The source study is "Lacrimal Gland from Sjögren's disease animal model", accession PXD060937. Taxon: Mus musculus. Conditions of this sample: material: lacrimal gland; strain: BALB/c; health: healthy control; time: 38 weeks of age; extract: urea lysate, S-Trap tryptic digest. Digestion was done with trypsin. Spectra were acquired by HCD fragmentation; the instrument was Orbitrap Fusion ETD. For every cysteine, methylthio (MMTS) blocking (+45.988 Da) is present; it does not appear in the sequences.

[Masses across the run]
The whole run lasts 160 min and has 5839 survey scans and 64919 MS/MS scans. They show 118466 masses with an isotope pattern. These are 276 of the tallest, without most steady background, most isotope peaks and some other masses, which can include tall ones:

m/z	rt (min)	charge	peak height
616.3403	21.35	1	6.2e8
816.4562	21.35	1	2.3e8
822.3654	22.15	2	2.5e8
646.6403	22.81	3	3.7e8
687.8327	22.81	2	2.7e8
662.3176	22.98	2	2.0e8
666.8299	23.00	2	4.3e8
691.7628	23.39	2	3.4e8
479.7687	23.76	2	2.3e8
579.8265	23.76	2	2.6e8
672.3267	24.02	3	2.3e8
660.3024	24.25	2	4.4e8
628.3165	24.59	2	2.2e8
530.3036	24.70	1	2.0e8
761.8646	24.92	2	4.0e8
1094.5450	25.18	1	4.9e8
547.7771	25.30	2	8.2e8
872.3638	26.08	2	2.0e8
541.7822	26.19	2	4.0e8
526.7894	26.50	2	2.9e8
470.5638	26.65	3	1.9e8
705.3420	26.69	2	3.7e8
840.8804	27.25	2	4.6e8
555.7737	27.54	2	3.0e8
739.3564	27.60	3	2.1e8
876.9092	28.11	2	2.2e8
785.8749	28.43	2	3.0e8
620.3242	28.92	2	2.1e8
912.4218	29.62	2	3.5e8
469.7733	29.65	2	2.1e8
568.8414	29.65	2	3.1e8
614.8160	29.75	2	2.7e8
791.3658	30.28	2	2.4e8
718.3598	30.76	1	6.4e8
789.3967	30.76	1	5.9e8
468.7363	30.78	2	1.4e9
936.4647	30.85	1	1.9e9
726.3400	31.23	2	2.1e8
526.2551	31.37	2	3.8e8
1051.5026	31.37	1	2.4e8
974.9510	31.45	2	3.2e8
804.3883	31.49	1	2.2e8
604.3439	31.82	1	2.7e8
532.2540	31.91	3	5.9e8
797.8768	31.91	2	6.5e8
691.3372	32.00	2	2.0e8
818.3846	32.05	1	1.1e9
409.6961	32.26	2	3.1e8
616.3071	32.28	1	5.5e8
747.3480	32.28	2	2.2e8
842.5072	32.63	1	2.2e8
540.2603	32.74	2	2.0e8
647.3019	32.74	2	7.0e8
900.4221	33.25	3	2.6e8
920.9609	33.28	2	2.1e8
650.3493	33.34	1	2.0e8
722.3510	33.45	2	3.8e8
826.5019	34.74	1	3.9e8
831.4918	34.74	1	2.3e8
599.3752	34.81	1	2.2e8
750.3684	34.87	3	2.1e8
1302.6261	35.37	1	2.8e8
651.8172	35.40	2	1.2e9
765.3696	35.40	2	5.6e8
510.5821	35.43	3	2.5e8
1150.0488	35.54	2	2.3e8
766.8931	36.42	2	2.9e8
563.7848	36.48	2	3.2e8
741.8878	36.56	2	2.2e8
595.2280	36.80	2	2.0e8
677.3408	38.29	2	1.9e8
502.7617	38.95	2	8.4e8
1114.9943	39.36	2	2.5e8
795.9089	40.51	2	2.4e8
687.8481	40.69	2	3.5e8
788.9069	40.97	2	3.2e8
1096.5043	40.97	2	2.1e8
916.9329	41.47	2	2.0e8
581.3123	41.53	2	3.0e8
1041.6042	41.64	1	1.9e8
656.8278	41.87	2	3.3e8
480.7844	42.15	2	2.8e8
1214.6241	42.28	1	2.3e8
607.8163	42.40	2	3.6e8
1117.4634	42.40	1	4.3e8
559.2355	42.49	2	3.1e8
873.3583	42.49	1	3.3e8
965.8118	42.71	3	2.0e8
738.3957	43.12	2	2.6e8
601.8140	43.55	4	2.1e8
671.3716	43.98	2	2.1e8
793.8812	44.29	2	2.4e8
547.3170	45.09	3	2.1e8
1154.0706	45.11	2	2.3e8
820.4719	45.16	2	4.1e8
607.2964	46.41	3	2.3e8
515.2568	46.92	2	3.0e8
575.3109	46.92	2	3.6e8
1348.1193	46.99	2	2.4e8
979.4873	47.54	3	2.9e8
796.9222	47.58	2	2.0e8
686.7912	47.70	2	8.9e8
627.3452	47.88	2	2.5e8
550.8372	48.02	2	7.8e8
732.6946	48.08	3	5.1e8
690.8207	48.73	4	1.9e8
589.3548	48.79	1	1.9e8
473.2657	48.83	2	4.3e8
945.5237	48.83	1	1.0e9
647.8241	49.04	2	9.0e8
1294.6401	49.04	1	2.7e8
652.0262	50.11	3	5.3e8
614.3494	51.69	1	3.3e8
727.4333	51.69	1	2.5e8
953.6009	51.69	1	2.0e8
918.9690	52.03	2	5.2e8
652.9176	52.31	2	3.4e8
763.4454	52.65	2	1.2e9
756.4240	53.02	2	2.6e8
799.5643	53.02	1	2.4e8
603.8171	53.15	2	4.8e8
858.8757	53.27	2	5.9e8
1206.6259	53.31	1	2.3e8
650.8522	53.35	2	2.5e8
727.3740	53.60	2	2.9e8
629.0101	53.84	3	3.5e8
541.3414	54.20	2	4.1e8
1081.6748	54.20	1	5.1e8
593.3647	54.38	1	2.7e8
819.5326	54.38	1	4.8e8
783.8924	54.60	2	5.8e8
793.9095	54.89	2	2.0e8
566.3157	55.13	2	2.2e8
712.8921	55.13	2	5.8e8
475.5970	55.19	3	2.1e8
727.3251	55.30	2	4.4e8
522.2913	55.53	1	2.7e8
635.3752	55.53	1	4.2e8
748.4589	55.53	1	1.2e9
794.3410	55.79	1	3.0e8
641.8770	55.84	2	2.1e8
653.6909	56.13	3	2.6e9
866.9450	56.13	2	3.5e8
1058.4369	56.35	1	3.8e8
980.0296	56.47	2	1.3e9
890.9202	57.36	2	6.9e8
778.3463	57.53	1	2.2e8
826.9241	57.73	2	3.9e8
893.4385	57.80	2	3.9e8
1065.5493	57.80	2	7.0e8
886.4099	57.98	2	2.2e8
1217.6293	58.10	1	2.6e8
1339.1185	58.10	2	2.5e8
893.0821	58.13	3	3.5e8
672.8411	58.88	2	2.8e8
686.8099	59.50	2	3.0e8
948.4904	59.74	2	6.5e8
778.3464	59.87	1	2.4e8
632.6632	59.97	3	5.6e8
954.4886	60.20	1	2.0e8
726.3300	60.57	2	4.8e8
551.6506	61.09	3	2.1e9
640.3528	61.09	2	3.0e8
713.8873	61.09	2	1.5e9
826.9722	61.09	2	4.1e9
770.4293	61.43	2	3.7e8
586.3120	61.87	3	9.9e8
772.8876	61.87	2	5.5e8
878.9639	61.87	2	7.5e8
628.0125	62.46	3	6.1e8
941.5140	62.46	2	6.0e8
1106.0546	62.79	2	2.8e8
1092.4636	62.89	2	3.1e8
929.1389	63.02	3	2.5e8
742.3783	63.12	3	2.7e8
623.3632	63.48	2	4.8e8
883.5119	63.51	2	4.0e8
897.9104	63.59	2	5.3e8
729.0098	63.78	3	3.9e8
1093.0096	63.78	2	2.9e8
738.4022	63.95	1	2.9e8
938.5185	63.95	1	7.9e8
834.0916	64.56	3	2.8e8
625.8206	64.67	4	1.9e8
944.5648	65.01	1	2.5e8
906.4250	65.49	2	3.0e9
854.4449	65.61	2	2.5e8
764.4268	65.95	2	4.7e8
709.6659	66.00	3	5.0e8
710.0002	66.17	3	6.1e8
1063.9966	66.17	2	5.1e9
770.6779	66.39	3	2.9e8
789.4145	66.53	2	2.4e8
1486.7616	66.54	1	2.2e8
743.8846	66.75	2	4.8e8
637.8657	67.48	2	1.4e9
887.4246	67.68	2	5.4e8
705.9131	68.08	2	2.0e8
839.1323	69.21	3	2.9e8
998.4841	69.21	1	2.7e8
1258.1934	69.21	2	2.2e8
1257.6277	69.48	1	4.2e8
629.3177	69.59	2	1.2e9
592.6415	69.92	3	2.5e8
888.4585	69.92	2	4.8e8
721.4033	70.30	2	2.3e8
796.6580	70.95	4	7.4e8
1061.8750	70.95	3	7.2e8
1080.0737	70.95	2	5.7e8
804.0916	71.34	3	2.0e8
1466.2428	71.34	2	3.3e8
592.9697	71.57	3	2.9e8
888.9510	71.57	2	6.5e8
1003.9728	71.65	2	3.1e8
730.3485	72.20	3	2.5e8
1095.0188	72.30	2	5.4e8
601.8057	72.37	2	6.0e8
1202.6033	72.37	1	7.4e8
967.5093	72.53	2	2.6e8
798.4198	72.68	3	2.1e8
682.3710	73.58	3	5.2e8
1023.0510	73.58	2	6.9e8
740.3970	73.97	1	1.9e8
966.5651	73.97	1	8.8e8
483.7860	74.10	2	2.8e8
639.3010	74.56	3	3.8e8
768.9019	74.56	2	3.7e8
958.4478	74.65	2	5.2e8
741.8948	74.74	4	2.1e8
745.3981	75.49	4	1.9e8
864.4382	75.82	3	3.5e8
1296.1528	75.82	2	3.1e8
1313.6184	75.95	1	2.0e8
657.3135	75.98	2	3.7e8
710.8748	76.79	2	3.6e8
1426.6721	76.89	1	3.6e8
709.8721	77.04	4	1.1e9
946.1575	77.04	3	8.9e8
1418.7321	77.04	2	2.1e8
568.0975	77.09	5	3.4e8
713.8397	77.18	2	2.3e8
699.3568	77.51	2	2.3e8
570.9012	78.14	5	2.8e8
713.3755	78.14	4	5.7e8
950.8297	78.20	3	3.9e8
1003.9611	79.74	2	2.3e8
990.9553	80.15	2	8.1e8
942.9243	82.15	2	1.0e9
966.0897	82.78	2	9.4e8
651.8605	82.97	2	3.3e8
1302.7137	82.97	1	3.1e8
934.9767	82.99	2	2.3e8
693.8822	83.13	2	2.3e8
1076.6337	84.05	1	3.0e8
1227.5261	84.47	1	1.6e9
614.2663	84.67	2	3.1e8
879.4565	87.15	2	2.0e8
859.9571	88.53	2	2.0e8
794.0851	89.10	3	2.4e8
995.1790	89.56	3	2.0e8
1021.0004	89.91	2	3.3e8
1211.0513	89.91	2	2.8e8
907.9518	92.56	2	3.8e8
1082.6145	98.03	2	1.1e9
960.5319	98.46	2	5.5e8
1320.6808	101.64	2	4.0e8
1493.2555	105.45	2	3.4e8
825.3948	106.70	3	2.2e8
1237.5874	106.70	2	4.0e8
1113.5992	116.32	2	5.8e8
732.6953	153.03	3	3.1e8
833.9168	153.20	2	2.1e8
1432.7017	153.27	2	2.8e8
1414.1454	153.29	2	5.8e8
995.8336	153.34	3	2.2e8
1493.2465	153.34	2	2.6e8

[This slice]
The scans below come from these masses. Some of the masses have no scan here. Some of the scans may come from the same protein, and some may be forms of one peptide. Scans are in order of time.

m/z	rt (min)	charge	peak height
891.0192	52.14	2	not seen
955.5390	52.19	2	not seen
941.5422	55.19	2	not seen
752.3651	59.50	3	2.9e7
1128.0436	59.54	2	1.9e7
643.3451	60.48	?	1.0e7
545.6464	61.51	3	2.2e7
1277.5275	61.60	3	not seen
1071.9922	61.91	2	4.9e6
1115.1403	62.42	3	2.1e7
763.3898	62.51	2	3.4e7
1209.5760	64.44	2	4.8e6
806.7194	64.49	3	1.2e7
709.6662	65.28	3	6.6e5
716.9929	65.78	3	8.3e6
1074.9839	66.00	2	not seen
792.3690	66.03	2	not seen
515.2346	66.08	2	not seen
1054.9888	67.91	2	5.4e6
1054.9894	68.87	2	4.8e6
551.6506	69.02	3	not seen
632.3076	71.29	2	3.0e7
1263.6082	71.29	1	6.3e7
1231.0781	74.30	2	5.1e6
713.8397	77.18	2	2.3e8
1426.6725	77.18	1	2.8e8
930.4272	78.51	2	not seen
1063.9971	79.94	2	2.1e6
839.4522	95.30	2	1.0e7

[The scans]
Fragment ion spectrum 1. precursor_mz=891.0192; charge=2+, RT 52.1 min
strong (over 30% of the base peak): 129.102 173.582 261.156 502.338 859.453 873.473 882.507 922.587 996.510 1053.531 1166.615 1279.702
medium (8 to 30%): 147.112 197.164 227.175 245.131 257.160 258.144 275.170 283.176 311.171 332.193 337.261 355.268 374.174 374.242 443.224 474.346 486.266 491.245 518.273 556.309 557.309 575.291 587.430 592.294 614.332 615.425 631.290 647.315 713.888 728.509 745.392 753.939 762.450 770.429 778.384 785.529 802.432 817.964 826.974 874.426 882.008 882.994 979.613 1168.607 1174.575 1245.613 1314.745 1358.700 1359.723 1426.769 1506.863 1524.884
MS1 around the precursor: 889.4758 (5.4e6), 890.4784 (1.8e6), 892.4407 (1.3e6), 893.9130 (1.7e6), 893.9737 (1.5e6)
Candidate sequences:
- KLLFILGHGPLTSEQK [99%]
Source protein: Odorant-binding protein 1a (Obp1a, Q9D3H2)
What each peak is: 147.112 = y1 +K; 275.170 = y2 +Q; 491.245 = y4 +SE; 592.294 = y5 +T; 802.432 = y7 +PL; 859.453 = y8 +G; 996.510 = y9 +H; 1053.531 = y10 +G; 1166.615 = y11 +L; 1279.702 = y12 +I; 1426.769 = y13 +F; 713.888 = y13++; 770.429 = y14++ +L; 826.974 = y15++ +L; 355.268 = b3 +KLL; 502.338 = b4 +F; 615.425 = b5 +I; 728.509 = b6 +L; 785.529 = b7 +G; 922.587 = b8 +H; 979.613 = b9 +G; 1506.863 = b14; 753.939 = b14++; 817.964 = b15++ +Q; 129.102 = y1-H2O; 257.160 = y2-H2O; 258.144 = y2-NH3; 575.291 = y11-NH3++; 337.261 = b3-H2O; 474.346 = a4; 587.430 = a5; 882.008 = prec-H2O++; 882.507 = prec-NH3++; 227.175 = LL internal; 374.242 = LLF internal

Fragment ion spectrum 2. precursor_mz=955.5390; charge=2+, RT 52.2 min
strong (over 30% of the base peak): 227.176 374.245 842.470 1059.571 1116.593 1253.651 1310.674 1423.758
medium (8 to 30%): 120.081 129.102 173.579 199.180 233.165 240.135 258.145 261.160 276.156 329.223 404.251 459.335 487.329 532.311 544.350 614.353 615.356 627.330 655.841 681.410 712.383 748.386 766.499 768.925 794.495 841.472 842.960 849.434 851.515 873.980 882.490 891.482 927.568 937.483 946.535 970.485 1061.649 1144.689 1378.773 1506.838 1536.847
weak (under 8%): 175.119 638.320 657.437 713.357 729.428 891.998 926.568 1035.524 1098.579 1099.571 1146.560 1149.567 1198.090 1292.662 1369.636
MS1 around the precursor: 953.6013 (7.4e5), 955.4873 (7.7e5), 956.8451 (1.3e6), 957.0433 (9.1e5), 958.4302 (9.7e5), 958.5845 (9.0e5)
Candidate sequences:
- LLFILGHGPLTSEQKEK [99%]
Source protein: Odorant-binding protein 1a (Obp1a, Q9D3H2)
What each peak is: 276.156 = y2 +EK; 404.251 = y3 +K; 532.311 = y4 +Q; 748.386 = y6 +SE; 849.434 = y7 +T; 1059.571 = y9 +PL; 1116.593 = y10 +G; 1253.651 = y11 +H; 627.330 = y11++; 1310.674 = y12 +G; 655.841 = y12++; 1423.758 = y13 +L; 712.383 = y13++; 1536.847 = y14 +I; 768.925 = y14++; 227.176 = b2 +LL; 374.245 = b3 +F; 487.329 = b4 +I; 657.437 = b6 +LG; 794.495 = b7 +H; 851.515 = b8 +G; 1061.649 = b10 +PL; 1378.773 = b13 +TSE; 1506.838 = b14 +Q; 882.490 = b16++ +KE; 129.102 = y1-H2O; 258.145 = y2-H2O; 1098.579 = y10-H2O; 1099.571 = y10-NH3; 1292.662 = y12-H2O; 1144.689 = b11-H2O; 873.980 = b16-NH3++; 199.180 = a2; 459.335 = a4; 766.499 = a7; 946.535 = prec-H2O++; 233.165 = LF-CO internal; 261.160 = LF internal; 120.081 = Imm-F

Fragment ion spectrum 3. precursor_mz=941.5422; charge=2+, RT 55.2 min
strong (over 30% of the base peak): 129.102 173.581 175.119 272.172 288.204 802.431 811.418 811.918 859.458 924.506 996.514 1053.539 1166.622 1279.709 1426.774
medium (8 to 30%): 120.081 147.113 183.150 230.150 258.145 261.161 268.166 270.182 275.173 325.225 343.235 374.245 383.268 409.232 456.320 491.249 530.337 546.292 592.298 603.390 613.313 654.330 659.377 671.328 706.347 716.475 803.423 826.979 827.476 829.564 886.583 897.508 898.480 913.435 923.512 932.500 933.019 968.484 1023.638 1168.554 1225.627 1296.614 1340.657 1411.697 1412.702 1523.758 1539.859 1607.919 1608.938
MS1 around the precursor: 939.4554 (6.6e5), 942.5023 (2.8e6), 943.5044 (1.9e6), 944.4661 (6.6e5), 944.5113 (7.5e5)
Relative to scan 1, this peptide measures about 101.05 Da heavier. Shared peaks include scan 1's y7, y8, y9, y10, y11, y12, y13 and y15++. Moved by the same mass: scan 1's b3 to 456.320 (b4 here), b4 to 603.390 (b5 here), b5 to 716.475 (b6 here), b6 to 829.564 (b7 here), b7 to 886.583 (b8 here).
Candidate sequences:
- TKLLFILGHGPLTSEQK [99%]
Source protein: Odorant-binding protein 1a (Obp1a, Q9D3H2)
What each peak is: 147.113 = y1 +K; 275.173 = y2 +Q; 491.249 = y4 +SE; 592.298 = y5 +T; 802.431 = y7 +PL; 859.458 = y8 +G; 996.514 = y9 +H; 1053.539 = y10 +G; 1166.622 = y11 +L; 1279.709 = y12 +I; 1426.774 = y13 +F; 1539.859 = y14 +L; 826.979 = y15++ +L; 230.150 = b2 +TK; 343.235 = b3 +L; 456.320 = b4 +L; 603.390 = b5 +F; 716.475 = b6 +I; 829.564 = b7 +L; 886.583 = b8 +G; 1023.638 = b9 +H; 1607.919 = b15; 129.102 = y1-H2O; 258.145 = y2-NH3; 325.225 = b3-H2O; 261.161 = LF internal; 268.166 = GPL internal; 374.245 = LLF internal; 120.081 = Imm-F; 827.476 = y15++ iso1

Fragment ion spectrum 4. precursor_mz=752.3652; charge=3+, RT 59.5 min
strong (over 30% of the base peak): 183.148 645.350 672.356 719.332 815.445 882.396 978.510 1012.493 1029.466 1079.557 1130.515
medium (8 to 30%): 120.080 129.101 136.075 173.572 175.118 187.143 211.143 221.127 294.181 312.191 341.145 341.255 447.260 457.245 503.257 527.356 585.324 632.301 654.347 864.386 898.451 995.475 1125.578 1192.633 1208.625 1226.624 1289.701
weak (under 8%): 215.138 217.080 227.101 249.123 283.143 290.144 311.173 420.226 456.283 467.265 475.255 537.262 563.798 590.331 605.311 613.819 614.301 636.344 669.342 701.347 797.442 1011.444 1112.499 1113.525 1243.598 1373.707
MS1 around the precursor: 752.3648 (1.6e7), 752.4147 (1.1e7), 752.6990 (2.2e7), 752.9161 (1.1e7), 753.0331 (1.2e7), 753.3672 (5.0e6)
Candidate sequences:
- KLVDESPENLTFYSENVDR [99%]
Source protein: Odorant-binding protein 1a (Obp1a, Q9D3H2)
What each peak is: 175.118 = y1 +R; 290.144 = y2 +D; 503.257 = y4 +NV; 632.301 = y5 +E; 719.332 = y6 +S; 882.396 = y7 +Y; 1029.466 = y8 +F; 1130.515 = y9 +T; 1243.598 = y10 +L; 341.255 = b3 +KLV; 456.283 = b4 +D; 585.324 = b5 +E; 672.356 = b6 +S; 898.451 = b8 +PE; 1012.493 = b9 +N; 1125.578 = b10 +L; 1226.624 = b11 +T; 613.819 = b11++; 1373.707 = b12 +F; 864.386 = y7-H2O; 1011.444 = y8-H2O; 1112.499 = y9-H2O; 654.347 = b6-H2O; 995.475 = b9-NH3; 1208.625 = b11-H2O; 605.311 = b11-NH3++; 187.143 = LT-CO internal; 215.138 = LT internal; 217.080 = ES internal; 221.127 = TF-CO internal; 227.101 = PE internal; 249.123 = TF internal; 341.145 = PEN internal; 120.080 = Imm-F; 136.075 = Imm-Y

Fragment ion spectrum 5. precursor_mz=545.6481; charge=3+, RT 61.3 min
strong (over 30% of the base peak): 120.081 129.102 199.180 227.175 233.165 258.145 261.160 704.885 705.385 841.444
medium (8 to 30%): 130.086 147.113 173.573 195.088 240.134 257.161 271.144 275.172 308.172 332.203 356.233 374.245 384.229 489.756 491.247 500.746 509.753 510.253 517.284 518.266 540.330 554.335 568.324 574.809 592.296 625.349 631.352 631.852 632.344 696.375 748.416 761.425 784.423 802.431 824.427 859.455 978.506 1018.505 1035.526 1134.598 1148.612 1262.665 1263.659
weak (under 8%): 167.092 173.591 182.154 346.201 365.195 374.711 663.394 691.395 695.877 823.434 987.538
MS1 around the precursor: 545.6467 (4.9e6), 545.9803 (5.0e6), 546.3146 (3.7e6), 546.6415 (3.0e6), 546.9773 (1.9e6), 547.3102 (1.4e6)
Candidate sequences: unidentified

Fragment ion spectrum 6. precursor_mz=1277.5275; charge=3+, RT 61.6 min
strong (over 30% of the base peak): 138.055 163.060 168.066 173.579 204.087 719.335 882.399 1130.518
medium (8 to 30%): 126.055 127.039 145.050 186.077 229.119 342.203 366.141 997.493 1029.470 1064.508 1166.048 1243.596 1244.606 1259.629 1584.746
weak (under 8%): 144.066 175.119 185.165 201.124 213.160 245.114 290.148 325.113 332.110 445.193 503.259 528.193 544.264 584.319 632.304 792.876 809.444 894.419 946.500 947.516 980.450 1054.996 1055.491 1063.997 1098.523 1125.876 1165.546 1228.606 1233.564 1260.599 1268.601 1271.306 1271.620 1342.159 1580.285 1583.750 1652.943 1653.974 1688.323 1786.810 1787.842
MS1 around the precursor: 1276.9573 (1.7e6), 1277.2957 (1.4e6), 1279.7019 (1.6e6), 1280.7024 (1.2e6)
Candidate sequences:
- LVDESPEN[Glycan:HexNAc2Hex8]LTFYSENVDR as its M+1 isotope [90%]
Source protein: Odorant-binding protein 1a (Obp1a, Q9D3H2)
What each peak is: 175.119 = y1 +R; 290.148 = y2 +D; 503.259 = y4 +NV; 632.304 = y5 +E; 719.335 = y6 +S; 882.399 = y7 +Y; 1029.470 = y8 +F; 1130.518 = y9 +T; 1243.596 = y10 +L; 1583.750 = y13 +PEN; 213.160 = b2 +LV; 544.264 = b5 +DES; 997.493 = b9; 1098.523 = b10 +T; 980.450 = b9-NH3; 185.165 = a2; 138.055 = ox HexNAc fragment; 144.066 = ox HexNAc fragment; 168.066 = ox HexNAc-2H2O; 186.077 = ox HexNAc-H2O; 204.087 = ox HexNAc; 366.141 = ox HexHexNAc; 528.193 = ox Hex2HexNAc; 1063.997 = Y0++; 1165.546 = Y1++; 332.110 = DES internal; 1064.508 = Y0++ iso1; 1166.048 = Y1++ iso1; 1244.606 = y10 iso1; 1584.746 = y13 iso1

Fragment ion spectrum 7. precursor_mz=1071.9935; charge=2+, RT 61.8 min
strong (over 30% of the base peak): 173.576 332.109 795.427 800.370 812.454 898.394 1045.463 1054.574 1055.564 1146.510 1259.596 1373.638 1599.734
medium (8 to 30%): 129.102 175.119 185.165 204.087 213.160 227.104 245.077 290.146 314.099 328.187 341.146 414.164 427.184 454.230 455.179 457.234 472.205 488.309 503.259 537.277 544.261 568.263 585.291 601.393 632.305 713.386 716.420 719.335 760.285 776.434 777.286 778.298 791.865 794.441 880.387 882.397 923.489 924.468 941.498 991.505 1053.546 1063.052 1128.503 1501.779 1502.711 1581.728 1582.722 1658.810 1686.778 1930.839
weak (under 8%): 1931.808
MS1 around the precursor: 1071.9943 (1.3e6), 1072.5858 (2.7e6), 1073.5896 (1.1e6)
Candidate sequences: unassigned

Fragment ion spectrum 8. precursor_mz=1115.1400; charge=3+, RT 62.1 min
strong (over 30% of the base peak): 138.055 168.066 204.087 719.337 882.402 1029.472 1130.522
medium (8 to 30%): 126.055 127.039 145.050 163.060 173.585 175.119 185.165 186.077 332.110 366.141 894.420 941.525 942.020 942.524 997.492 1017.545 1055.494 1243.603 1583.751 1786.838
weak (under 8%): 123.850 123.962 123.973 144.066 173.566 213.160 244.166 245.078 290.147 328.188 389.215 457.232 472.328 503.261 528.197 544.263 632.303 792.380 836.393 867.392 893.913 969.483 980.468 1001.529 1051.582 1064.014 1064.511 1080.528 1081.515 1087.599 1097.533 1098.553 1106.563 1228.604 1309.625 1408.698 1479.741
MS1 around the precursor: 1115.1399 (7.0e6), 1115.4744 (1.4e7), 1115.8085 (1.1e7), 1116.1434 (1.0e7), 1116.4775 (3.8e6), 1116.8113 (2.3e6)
Candidate sequences: unidentified

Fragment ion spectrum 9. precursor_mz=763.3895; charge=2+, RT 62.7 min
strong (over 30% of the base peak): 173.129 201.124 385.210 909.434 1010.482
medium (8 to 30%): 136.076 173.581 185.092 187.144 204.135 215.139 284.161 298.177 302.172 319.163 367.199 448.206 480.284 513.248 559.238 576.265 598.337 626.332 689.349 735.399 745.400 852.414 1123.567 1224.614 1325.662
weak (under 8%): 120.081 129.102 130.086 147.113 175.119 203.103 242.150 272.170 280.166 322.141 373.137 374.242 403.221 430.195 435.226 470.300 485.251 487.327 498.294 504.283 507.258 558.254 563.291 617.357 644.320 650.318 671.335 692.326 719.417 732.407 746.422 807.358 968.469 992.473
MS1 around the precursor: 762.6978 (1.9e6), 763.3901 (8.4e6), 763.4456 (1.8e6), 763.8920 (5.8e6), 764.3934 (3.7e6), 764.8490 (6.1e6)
Candidate sequences:
- SLTTITGYLQEDGK [99%]
Source protein: Odorant-binding protein 1a (Obp1a, Q9D3H2)
What each peak is: 147.113 = y1 +K; 204.135 = y2 +G; 319.163 = y3 +D; 448.206 = y4 +E; 576.265 = y5 +Q; 689.349 = y6 +L; 852.414 = y7 +Y; 909.434 = y8 +G; 1010.482 = y9 +T; 1123.567 = y10 +I; 1224.614 = y11 +T; 1325.662 = y12 +T; 201.124 = b2 +SL; 302.172 = b3 +T; 403.221 = b4 +T; 617.357 = b6 +IT; 129.102 = y1-H2O; 130.086 = y1-NH3; 430.195 = y4-H2O; 558.254 = y5-H2O; 559.238 = y5-NH3; 671.335 = y6-H2O; 992.473 = y9-H2O; 284.161 = b3-H2O; 385.210 = b4-H2O; 498.294 = b5-H2O; 173.129 = a2; 185.092 = TT-H2O internal; 187.144 = LT-CO internal; 203.103 = TT internal; 215.139 = LT internal; 242.150 = LQ internal; 322.141 = TGY internal; 373.137 = QED internal; 435.226 = ITGY internal; 136.076 = Imm-Y

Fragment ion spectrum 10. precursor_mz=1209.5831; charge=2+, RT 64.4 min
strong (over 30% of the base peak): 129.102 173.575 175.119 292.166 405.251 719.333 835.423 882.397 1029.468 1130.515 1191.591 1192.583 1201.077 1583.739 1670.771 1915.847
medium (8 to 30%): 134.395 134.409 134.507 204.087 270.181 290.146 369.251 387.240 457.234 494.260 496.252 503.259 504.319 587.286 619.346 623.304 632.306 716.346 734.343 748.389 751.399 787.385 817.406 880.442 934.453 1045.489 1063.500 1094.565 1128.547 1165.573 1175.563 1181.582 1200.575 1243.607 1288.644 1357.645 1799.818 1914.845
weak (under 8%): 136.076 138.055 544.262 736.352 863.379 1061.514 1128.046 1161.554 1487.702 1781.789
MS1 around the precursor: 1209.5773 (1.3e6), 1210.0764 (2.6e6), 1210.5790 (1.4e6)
Against scan 4, the neutral mass is about 163.08 Da heavier. Recurring here: scan 4's y2, y4, y5, y6, y7, y8, y9 and y10. Moved by the same mass: that scan's b3 to 504.319 (b4 here), b4 to 619.346 (b5 here), b5 to 748.389 (b6 here), b6 to 835.423 (b7 here), b8 to 1061.514 (b9 here).
Candidate sequences:
- YKLVDESPENLTFYSENVDR [90%]
Source protein: Odorant-binding protein 1a (Obp1a, Q9D3H2)
What each peak is: 175.119 = y1 +R; 290.146 = y2 +D; 503.259 = y4 +NV; 632.306 = y5 +E; 719.333 = y6 +S; 882.397 = y7 +Y; 1029.468 = y8 +F; 1130.515 = y9 +T; 1243.607 = y10 +L; 1357.645 = y11 +N; 1583.739 = y13 +PE; 1670.771 = y14 +S; 1799.818 = y15 +E; 1914.845 = y16 +D; 1128.046 = y19++ +KLV; 292.166 = b2 +YK; 405.251 = b3 +L; 504.319 = b4 +V; 619.346 = b5 +D; 748.389 = b6 +E; 835.423 = b7 +S; 1061.514 = b9 +PE; 1175.563 = b10 +N; 1288.644 = b11 +L; 1781.789 = y15-H2O; 387.240 = b3-H2O; 817.406 = b7-H2O; 1200.575 = prec-H2O++; 1201.077 = prec-NH3++; 457.234 = LVDE internal; 136.076 = Imm-Y; 1128.547 = y19++ iso1; 1915.847 = y16 iso1

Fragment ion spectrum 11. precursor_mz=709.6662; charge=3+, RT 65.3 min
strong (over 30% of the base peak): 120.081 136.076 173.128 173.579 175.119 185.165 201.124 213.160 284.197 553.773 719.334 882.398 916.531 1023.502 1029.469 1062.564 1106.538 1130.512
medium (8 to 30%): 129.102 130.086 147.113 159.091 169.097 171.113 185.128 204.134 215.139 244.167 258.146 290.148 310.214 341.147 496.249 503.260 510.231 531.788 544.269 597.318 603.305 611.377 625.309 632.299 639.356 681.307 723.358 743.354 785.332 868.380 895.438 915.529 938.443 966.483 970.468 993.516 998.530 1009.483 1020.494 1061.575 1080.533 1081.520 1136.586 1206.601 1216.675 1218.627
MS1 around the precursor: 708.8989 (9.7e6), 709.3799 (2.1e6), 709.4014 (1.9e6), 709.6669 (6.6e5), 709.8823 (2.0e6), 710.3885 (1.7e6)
Compared with scan 4, the neutral mass is about 128.10 Da lighter. Shared peaks include that scan's y1, y2, y4, y5, y6, y7, y8 and y9. Shifted by that mass: scan 4's b3 to 213.160 (b2 here), b6 to 544.269 (b5 here).
Candidate sequences:
- LVDESPENLTFYSENVDR [99%]
Source protein: Odorant-binding protein 1a (Obp1a, Q9D3H2)
What each peak is: 175.119 = y1 +R; 290.148 = y2 +D; 503.260 = y4 +NV; 632.299 = y5 +E; 719.334 = y6 +S; 882.398 = y7 +Y; 1029.469 = y8 +F; 1130.512 = y9 +T; 213.160 = b2 +LV; 544.269 = b5 +DES; 1080.533 = b10-H2O; 1081.520 = b10-NH3; 185.165 = a2; 341.147 = PEN internal; 120.081 = Imm-F; 136.076 = Imm-Y
Likely interfering peptide: LVVPASQCGSLIGK/2 at m/z 709.38, with 147.113 = y1; 204.134 = y2; 723.358 = y7; 938.443 = y9; 1009.483 = y10; 1106.538 = y11

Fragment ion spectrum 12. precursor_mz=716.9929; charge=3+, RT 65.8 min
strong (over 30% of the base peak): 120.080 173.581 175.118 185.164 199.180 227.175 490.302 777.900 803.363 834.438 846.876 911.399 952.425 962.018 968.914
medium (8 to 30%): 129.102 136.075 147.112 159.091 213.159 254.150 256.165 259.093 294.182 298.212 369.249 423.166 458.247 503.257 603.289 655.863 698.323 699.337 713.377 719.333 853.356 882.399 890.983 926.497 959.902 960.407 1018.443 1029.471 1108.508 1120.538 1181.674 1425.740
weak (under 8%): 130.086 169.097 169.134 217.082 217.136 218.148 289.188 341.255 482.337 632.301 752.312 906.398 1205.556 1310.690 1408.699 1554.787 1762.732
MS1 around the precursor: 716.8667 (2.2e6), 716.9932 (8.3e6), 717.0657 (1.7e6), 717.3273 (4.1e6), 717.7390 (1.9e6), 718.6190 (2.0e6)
Compared with scan 11, the neutral mass is about 21.98 Da heavier. The peaks in common include that scan's b2, y1, y4, y5, y6, y7 and y8.
Candidate sequences:
- LVDESPENLTFYSENVDR and a sodium ion in place of a proton (+21.982 Da), position not fixed by the fragments [90%]
Source protein: Odorant-binding protein 1a (Obp1a, Q9D3H2)
What each peak is: 175.118 = y1 +R; 503.257 = y4 +NVD; 632.301 = y5 +E; 719.333 = y6 +S; 882.399 = y7 +Y; 1029.471 = y8 +F; 803.363 = y13++; 846.876 = y14++ +S; 911.399 = y15++ +E; 968.914 = y16++ +D; 1018.443 = y17++ +V; 213.159 = b2 +LV; 906.398 = b8; 959.902 = y16-H2O++; 960.407 = y16-NH3++; 185.164 = a2; 120.080 = Imm-F; 136.075 = Imm-Y

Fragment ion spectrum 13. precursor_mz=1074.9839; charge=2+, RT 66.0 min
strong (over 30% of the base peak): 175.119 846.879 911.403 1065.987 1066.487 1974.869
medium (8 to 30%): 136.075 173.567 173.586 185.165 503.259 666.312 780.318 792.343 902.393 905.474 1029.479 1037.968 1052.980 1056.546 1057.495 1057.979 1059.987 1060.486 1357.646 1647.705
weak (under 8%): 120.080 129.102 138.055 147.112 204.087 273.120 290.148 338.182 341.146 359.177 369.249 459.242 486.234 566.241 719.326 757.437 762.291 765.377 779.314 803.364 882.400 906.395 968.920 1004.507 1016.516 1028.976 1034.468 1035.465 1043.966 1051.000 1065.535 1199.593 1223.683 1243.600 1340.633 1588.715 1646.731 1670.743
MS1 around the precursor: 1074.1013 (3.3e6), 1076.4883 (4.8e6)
Candidate sequences: none found

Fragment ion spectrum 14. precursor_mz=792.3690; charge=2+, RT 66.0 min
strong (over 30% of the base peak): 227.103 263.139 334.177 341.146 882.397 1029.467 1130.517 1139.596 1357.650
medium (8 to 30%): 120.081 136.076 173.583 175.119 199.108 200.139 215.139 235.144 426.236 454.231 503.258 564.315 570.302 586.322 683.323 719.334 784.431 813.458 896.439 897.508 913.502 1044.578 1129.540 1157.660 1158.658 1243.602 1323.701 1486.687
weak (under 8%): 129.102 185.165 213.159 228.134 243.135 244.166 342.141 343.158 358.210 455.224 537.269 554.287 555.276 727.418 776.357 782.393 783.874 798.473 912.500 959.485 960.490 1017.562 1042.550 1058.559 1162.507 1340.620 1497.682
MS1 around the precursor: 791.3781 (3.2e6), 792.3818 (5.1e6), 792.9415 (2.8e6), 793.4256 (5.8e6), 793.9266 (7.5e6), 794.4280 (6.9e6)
Against scan 11, this peptide measures about 543.25 Da lighter. Shared peaks include scan 11's y1, y4, y6, y7, y8 and y9.
Candidate sequences:
- PENLTFYSENVDR [99%]
Source protein: Odorant-binding protein 1a (Obp1a, Q9D3H2)
What each peak is: 175.119 = y1 +R; 503.258 = y4 +NVD; 719.334 = y6 +SE; 882.397 = y7 +Y; 1029.467 = y8 +F; 1130.517 = y9 +T; 1243.602 = y10 +L; 1357.650 = y11 +N; 1486.687 = y12 +E; 227.103 = b2 +PE; 341.146 = b3 +N; 454.231 = b4 +L; 555.276 = b5 +T; 1340.620 = y11-NH3; 537.269 = b5-H2O; 199.108 = a2; 426.236 = a4; 200.139 = NL-CO internal; 215.139 = LT internal; 228.134 = NL internal; 120.081 = Imm-F; 136.076 = Imm-Y

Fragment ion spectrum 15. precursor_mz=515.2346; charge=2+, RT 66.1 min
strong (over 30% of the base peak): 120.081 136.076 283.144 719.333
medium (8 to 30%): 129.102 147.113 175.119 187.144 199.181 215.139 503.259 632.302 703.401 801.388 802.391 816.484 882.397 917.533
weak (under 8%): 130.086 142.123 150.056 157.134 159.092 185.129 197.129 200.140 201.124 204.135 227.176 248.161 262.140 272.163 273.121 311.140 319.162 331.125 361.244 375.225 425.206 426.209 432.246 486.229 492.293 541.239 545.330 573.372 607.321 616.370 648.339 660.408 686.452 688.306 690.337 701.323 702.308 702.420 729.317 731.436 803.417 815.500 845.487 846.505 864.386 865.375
Against scan 14, this peptide measures about 554.27 Da lighter. Recurring here: scan 14's y1, y4, y6 and y7.
Candidate sequences:
- FYSENVDR [99%]
Source protein: Odorant-binding protein 1a (Obp1a, Q9D3H2)
What each peak is: 175.119 = y1 +R; 503.259 = y4 +NVD; 632.302 = y5 +E; 719.333 = y6 +S; 882.397 = y7 +Y; 311.140 = b2 +FY; 273.121 = y2-NH3; 486.229 = y4-NH3; 701.323 = y6-H2O; 702.308 = y6-NH3; 864.386 = y7-H2O; 865.375 = y7-NH3; 283.144 = a2; 331.125 = SEN internal; 120.081 = Imm-F; 136.076 = Imm-Y

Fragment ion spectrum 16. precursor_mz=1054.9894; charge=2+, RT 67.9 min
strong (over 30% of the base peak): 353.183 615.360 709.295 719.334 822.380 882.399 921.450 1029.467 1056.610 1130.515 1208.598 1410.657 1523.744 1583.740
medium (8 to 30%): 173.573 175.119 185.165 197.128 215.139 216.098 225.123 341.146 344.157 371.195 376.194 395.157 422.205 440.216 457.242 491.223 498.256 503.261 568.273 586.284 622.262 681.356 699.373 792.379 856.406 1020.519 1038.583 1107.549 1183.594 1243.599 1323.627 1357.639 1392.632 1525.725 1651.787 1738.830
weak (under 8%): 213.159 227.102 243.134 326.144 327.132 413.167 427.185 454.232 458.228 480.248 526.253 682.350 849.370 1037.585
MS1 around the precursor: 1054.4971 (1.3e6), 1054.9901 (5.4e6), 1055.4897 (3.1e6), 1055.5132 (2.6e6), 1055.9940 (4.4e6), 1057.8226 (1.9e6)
Candidate sequences:
- LVDES[Dehydrated]PENLTFYSENVDR [35%]
- LVD[Dehydrated]ESPENLTFYSENVDR [35%]
- LVDE[Dehydrated]SPENLTFYSENVDR [20%]
Source protein: Odorant-binding protein 1a (Obp1a, Q9D3H2)
What each peak is (top candidate): 175.119 = y1 +R; 503.261 = y4 +NVD; 719.334 = y6 +SE; 882.399 = y7 +Y; 1029.467 = y8 +F; 1130.515 = y9 +T; 1243.599 = y10 +L; 1357.639 = y11 +N; 1583.740 = y13 +PE; 792.379 = y13++; 213.159 = b2 +LV; 526.253 = b5 +DES[Dehydrated]; 849.370 = b8-NH3; 185.165 = a2; 498.256 = a5; 341.146 = PEN internal; 413.167 = VDES[Dehydrated] internal; 454.232 = PENL internal; 458.228 = ENLT internal

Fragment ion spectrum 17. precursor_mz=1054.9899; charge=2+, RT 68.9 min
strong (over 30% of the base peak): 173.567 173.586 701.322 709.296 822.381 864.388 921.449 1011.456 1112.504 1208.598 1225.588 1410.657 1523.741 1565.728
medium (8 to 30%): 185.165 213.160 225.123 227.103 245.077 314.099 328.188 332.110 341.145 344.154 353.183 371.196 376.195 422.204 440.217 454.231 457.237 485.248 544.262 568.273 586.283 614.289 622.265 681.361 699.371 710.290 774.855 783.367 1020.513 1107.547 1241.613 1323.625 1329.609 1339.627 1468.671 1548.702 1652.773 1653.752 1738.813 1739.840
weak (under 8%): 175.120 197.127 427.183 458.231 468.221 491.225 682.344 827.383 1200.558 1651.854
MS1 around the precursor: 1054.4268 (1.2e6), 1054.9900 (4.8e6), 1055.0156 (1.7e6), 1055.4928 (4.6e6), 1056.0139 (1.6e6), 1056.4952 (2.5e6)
Relative to scan 11, this peptide measures about 18.01 Da lighter. Recurring here: scan 11's b2, b5 and y1. Moved by the same mass: that scan's y4 to 485.248, y5 to 614.289, y6 to 701.322, y7 to 864.388, y8 to 1011.456.
Candidate sequences:
- LVDESPENLTFYSENVD[Dehydrated]R [85%]
Source protein: Odorant-binding protein 1a (Obp1a, Q9D3H2)
What each peak is: 175.120 = y1 +R; 485.248 = y4 +NVD[Dehydrated]; 614.289 = y5 +E; 701.322 = y6 +S; 864.388 = y7 +Y; 1011.456 = y8 +F; 1112.504 = y9 +T; 1225.588 = y10 +L; 1339.627 = y11 +N; 1468.671 = y12 +E; 1565.728 = y13 +P; 783.367 = y13++; 1652.773 = y14 +S; 213.160 = b2 +LV; 328.188 = b3 +D; 544.262 = b5 +ES; 468.221 = y4-NH3; 1548.702 = y13-NH3; 774.855 = y13-NH3++; 185.165 = a2; 227.103 = PE internal; 245.077 = DE internal; 314.099 = DES-H2O internal; 332.110 = DES internal; 341.145 = PEN internal; 454.231 = PENL internal

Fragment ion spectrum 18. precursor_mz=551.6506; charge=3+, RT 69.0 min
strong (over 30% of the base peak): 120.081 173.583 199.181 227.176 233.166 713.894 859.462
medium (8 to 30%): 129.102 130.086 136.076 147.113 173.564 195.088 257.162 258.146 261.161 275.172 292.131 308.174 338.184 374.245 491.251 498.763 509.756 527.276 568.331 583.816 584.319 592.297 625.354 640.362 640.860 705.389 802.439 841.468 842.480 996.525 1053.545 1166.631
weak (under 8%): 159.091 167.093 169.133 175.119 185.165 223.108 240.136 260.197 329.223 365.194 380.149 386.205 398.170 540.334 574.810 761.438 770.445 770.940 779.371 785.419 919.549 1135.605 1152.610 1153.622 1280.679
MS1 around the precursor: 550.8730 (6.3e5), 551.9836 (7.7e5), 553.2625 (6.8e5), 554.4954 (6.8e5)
Compared with scan 1, the neutral mass is about 128.09 Da lighter. Shared peaks include scan 1's y5, y7, y8, y9, y10, y11, y13++ and y14++. Shifted by that mass: scan 1's b3 to 227.176 (b2 here), b4 to 374.245 (b3 here).
Candidate sequences:
- LLFILGHGPLTSEQK [99%]
Source protein: Odorant-binding protein 1a (Obp1a, Q9D3H2)
What each peak is: 147.113 = y1 +K; 275.172 = y2 +Q; 491.251 = y4 +SE; 592.297 = y5 +T; 705.389 = y6 +L; 802.439 = y7 +P; 859.462 = y8 +G; 996.525 = y9 +H; 498.763 = y9++; 1053.545 = y10 +G; 527.276 = y10++; 1166.631 = y11 +L; 583.816 = y11++; 640.362 = y12++ +I; 713.894 = y13++ +F; 770.445 = y14++ +L; 227.176 = b2 +LL; 374.245 = b3 +F; 129.102 = y1-H2O; 130.086 = y1-NH3; 257.162 = y2-H2O; 258.146 = y2-NH3; 386.205 = y3-H2O; 785.419 = y7-NH3; 574.810 = y11-H2O++; 761.438 = y14-H2O++; 199.181 = a2; 167.093 = GH-CO internal; 195.088 = GH internal; 233.166 = LF-CO internal; 261.161 = LF internal; 308.174 = LGH internal; 120.081 = Imm-F; 584.319 = y11++ iso1; 640.860 = y12++ iso1; 770.940 = y14++ iso1

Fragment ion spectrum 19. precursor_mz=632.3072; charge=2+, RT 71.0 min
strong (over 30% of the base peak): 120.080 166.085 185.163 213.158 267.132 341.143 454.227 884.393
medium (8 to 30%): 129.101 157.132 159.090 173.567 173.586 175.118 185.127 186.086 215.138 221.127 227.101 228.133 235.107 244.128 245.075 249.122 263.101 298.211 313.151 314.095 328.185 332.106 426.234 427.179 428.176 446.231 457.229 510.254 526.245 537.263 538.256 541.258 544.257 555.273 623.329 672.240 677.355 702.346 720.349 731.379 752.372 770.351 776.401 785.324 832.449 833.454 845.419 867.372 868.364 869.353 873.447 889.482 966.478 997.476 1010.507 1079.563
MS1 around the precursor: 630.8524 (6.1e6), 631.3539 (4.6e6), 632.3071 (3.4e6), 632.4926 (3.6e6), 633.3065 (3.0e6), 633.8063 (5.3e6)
Relative to scan 11, the neutral mass is about 863.38 Da lighter. Shared peaks include scan 11's b2 and b5. Shifted by that mass: scan 11's y9 to 267.132 (y2 here).
Candidate sequences:
- LVDESPENLTF [99%]
Source protein: Odorant-binding protein 1a (Obp1a, Q9D3H2)
What each peak is: 166.085 = y1 +F; 267.132 = y2 +T; 720.349 = y6; 213.158 = b2 +LV; 328.185 = b3 +D; 457.229 = b4 +E; 544.257 = b5 +S; 770.351 = b7 +PE; 884.393 = b8 +N; 997.476 = b9 +L; 249.122 = y2-H2O; 702.346 = y6-H2O; 526.245 = b5-H2O; 867.372 = b8-NH3; 185.163 = a2; 215.138 = LT internal; 227.101 = PE internal; 228.133 = NL internal; 245.075 = DE internal; 314.095 = DES-H2O internal; 332.106 = DES internal; 341.143 = PEN internal; 428.176 = SPEN internal; 454.227 = PENL internal; 555.273 = PENLT internal; 120.080 = Imm-F

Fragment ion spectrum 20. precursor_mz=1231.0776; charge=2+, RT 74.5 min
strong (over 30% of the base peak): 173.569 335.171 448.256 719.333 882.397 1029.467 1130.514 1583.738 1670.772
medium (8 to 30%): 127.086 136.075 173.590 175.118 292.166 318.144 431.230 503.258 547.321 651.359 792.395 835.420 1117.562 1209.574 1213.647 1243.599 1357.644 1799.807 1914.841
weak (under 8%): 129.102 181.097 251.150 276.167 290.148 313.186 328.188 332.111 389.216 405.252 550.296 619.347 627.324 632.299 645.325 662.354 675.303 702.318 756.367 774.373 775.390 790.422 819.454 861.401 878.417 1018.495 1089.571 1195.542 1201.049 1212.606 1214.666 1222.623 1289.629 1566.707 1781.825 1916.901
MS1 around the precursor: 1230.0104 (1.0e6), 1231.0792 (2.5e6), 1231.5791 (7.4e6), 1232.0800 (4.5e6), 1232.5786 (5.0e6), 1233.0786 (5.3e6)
Compared with scan 10, this peptide measures about 42.99 Da heavier. Recurring here: scan 10's y8, y9, y10, y11, y13, y14, y15 and y16. Moved by the same mass: scan 10's b4 to 547.321.
Candidate sequences:
- [Carbamyl]-YKLVDESPENLTFYSENVDR [65%]
- YK[Carbamyl]LVDESPENLTFYSENVDR [25%]
Source protein: Odorant-binding protein 1a (Obp1a, Q9D3H2)
What each peak is (top candidate): 175.118 = y1 +R; 290.148 = y2 +D; 389.216 = y3 +V; 503.258 = y4 +N; 632.299 = y5 +E; 719.333 = y6 +S; 882.397 = y7 +Y; 1029.467 = y8 +F; 1130.514 = y9 +T; 1243.599 = y10 +L; 1357.644 = y11 +N; 1583.738 = y13 +PE; 1670.772 = y14 +S; 1799.807 = y15 +E; 1914.841 = y16 +D; 335.171 = b2 +[Carbamyl]-YK; 448.256 = b3 +L; 547.321 = b4 +V; 662.354 = b5 +D; 1566.707 = y13-NH3; 318.144 = b2-NH3; 431.230 = b3-NH3; 645.325 = b5-NH3; 774.373 = b6-NH3; 861.401 = b7-NH3; 328.188 = LVD internal; 332.111 = DES internal; 136.075 = Imm-Y

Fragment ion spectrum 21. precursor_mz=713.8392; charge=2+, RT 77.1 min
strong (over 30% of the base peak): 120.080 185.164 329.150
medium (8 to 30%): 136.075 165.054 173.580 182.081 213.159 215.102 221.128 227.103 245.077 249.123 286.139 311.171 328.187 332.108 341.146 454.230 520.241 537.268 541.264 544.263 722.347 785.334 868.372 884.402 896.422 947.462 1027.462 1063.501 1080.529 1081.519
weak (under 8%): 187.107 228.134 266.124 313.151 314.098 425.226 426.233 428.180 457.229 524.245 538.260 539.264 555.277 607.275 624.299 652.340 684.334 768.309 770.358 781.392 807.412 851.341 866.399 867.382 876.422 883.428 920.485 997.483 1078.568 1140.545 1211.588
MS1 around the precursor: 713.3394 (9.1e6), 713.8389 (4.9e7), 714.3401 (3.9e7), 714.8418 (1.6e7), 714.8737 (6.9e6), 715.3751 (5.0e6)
Compared with scan 19, the neutral mass is about 163.06 Da heavier. The peaks in common include that scan's b2, b3, b4, b5, b7, b8 and b9. Shifted by that mass: that scan's y1 to 329.150 (y2 here), y6 to 883.428 (y7 here).
Candidate sequences:
- LVDESPENLTFY [99%]
Source protein: Odorant-binding protein 1a (Obp1a, Q9D3H2)
What each peak is: 182.081 = y1 +Y; 329.150 = y2 +F; 883.428 = y7; 213.159 = b2 +LV; 328.187 = b3 +D; 457.229 = b4 +E; 544.263 = b5 +S; 770.358 = b7 +PE; 884.402 = b8 +N; 997.483 = b9 +L; 866.399 = b8-H2O; 867.382 = b8-NH3; 1080.529 = b10-H2O; 185.164 = a2; 187.107 = VD-CO internal; 215.102 = VD internal; 221.128 = TF-CO internal; 227.103 = PE internal; 228.134 = NL internal; 245.077 = DE internal; 249.123 = TF internal; 314.098 = DES-H2O internal; 332.108 = DES internal; 341.146 = PEN internal; 428.180 = SPEN internal; 454.230 = PENL internal; 555.277 = PENLT internal; 120.080 = Imm-F; 136.075 = Imm-Y

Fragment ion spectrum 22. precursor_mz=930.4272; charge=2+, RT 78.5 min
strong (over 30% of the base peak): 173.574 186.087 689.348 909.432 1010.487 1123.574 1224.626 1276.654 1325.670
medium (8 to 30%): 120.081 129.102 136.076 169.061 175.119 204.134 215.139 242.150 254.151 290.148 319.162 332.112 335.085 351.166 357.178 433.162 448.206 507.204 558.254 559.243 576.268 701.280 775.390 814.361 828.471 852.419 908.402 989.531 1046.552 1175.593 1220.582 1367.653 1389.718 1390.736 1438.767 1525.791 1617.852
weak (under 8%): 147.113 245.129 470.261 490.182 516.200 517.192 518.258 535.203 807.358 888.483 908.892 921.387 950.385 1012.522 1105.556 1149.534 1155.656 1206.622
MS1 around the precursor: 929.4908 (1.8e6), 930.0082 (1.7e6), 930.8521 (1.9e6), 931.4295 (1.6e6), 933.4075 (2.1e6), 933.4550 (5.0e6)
Relative to scan 9, the neutral mass is about 334.08 Da heavier. Recurring here: that scan's y5, y6, y7, y8, y9, y10, y11 and y12. Moved by the same mass: that scan's b2 to 535.203 (b5 here).
Candidate sequences:
- GQCSLTTITGYLQEDGK [99%]
Source protein: Odorant-binding protein 1a (Obp1a, Q9D3H2)
What each peak is: 147.113 = y1 +K; 204.134 = y2 +G; 319.162 = y3 +D; 448.206 = y4 +E; 576.268 = y5 +Q; 689.348 = y6 +L; 852.419 = y7 +Y; 909.432 = y8 +G; 1010.487 = y9 +T; 1123.574 = y10 +I; 1224.626 = y11 +T; 1325.670 = y12 +T; 1438.767 = y13 +L; 1525.791 = y14 +S; 186.087 = b2 +GQ; 335.085 = b3 +C; 535.203 = b5 +SL; 129.102 = y1-H2O; 558.254 = y5-H2O; 559.243 = y5-NH3; 1105.556 = y10-H2O; 1206.622 = y11-H2O; 169.061 = b2-NH3; 517.192 = b5-H2O; 215.139 = LT internal; 242.150 = LQ internal; 136.076 = Imm-Y

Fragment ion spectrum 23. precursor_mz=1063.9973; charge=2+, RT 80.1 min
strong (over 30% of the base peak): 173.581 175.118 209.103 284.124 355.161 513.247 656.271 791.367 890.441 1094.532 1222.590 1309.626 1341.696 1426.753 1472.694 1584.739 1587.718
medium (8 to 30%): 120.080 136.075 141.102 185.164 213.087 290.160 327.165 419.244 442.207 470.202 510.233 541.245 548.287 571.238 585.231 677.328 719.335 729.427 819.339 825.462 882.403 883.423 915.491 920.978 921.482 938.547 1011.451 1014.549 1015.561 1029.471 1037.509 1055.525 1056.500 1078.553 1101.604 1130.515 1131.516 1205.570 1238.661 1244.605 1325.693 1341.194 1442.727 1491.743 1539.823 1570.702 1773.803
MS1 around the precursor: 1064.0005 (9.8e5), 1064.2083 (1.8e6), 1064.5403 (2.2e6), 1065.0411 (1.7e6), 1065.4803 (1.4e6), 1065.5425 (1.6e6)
Same neutral mass as scan 11, in a different charge state, but 15 min later. Recurring here: scan 11's y1, y6, y7, y8 and y9.
Candidate sequences:
- LVDESPENLTFYSENVDR [90%]
Source protein: Odorant-binding protein 1a (Obp1a, Q9D3H2)
What each peak is: 175.118 = y1 +R; 719.335 = y6; 882.403 = y7 +Y; 1029.471 = y8 +F; 1130.515 = y9 +T; 1011.451 = y8-H2O; 185.164 = a2; 120.080 = Imm-F; 136.075 = Imm-Y; 1131.516 = y9 iso1
Likely interfering peptide: APDAWDYSQGFVNEEMIR/2 at m/z 1064.47, with 284.124 = b3; 355.161 = b4; 419.244 = y3; 541.245 = b5; 548.287 = y4; 656.271 = b6; 677.328 = y5; 819.339 = b7; 890.441 = y7; 1037.509 = y8; 1094.532 = y9; 1222.590 = y10; 1309.626 = y11; 1472.694 = y12; 1587.718 = y13; 1773.803 = y14

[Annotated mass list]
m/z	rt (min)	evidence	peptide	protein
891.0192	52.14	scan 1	KLLFILGHGPLTSEQK	Obp1a
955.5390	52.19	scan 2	LLFILGHGPLTSEQKEK	Obp1a
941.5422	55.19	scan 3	TKLLFILGHGPLTSEQK	Obp1a
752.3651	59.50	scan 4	KLVDESPENLTFYSENVDR	Obp1a
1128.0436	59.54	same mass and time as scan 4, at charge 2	KLVDESPENLTFYSENVDR	Obp1a
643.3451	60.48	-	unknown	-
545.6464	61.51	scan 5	unknown	-
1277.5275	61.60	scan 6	LVDESPEN[Glycan:HexNAc2Hex8]LTFYSENVDR as its M+1 isotope	Obp1a
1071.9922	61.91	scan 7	unknown	-
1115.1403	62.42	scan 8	unknown	-
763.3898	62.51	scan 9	SLTTITGYLQEDGK	Obp1a
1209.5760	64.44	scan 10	YKLVDESPENLTFYSENVDR	Obp1a
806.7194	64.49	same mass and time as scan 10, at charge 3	YKLVDESPENLTFYSENVDR	Obp1a
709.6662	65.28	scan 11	LVDESPENLTFYSENVDR	Obp1a
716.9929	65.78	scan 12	LVDESPENLTFYSENVDR with a sodium ion in place of a proton (+21.982 Da) (unlocalised)	Obp1a
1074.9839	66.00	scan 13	unknown	-
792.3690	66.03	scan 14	PENLTFYSENVDR	Obp1a
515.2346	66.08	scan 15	FYSENVDR	Obp1a
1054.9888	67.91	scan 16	LVDES[Dehydrated]PENLTFYSENVDR (site uncertain)	Obp1a
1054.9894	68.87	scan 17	LVDESPENLTFYSENVD[Dehydrated]R	Obp1a
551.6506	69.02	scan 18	LLFILGHGPLTSEQK	Obp1a
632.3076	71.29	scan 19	LVDESPENLTF	Obp1a
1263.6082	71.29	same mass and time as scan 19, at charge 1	LVDESPENLTF	Obp1a
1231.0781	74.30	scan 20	[Carbamyl]-YKLVDESPENLTFYSENVDR (site uncertain)	Obp1a
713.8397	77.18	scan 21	LVDESPENLTFY	Obp1a
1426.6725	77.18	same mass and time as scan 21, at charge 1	LVDESPENLTFY	Obp1a
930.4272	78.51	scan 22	GQCSLTTITGYLQEDGK	Obp1a
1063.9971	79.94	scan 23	LVDESPENLTFYSENVDR	Obp1a
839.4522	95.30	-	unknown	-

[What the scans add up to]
- Scans 1, 2, 3, 4, 6, 9, 10, 11, 12, 14, 15, 16, 17, 18, 19, 20, 21, 22 and 23: 13 peptides of Odorant-binding protein 1a (Obp1a, Q9D3H2). These scans cover residues 67-83, 95-114 and 119-137 of its 163 residues.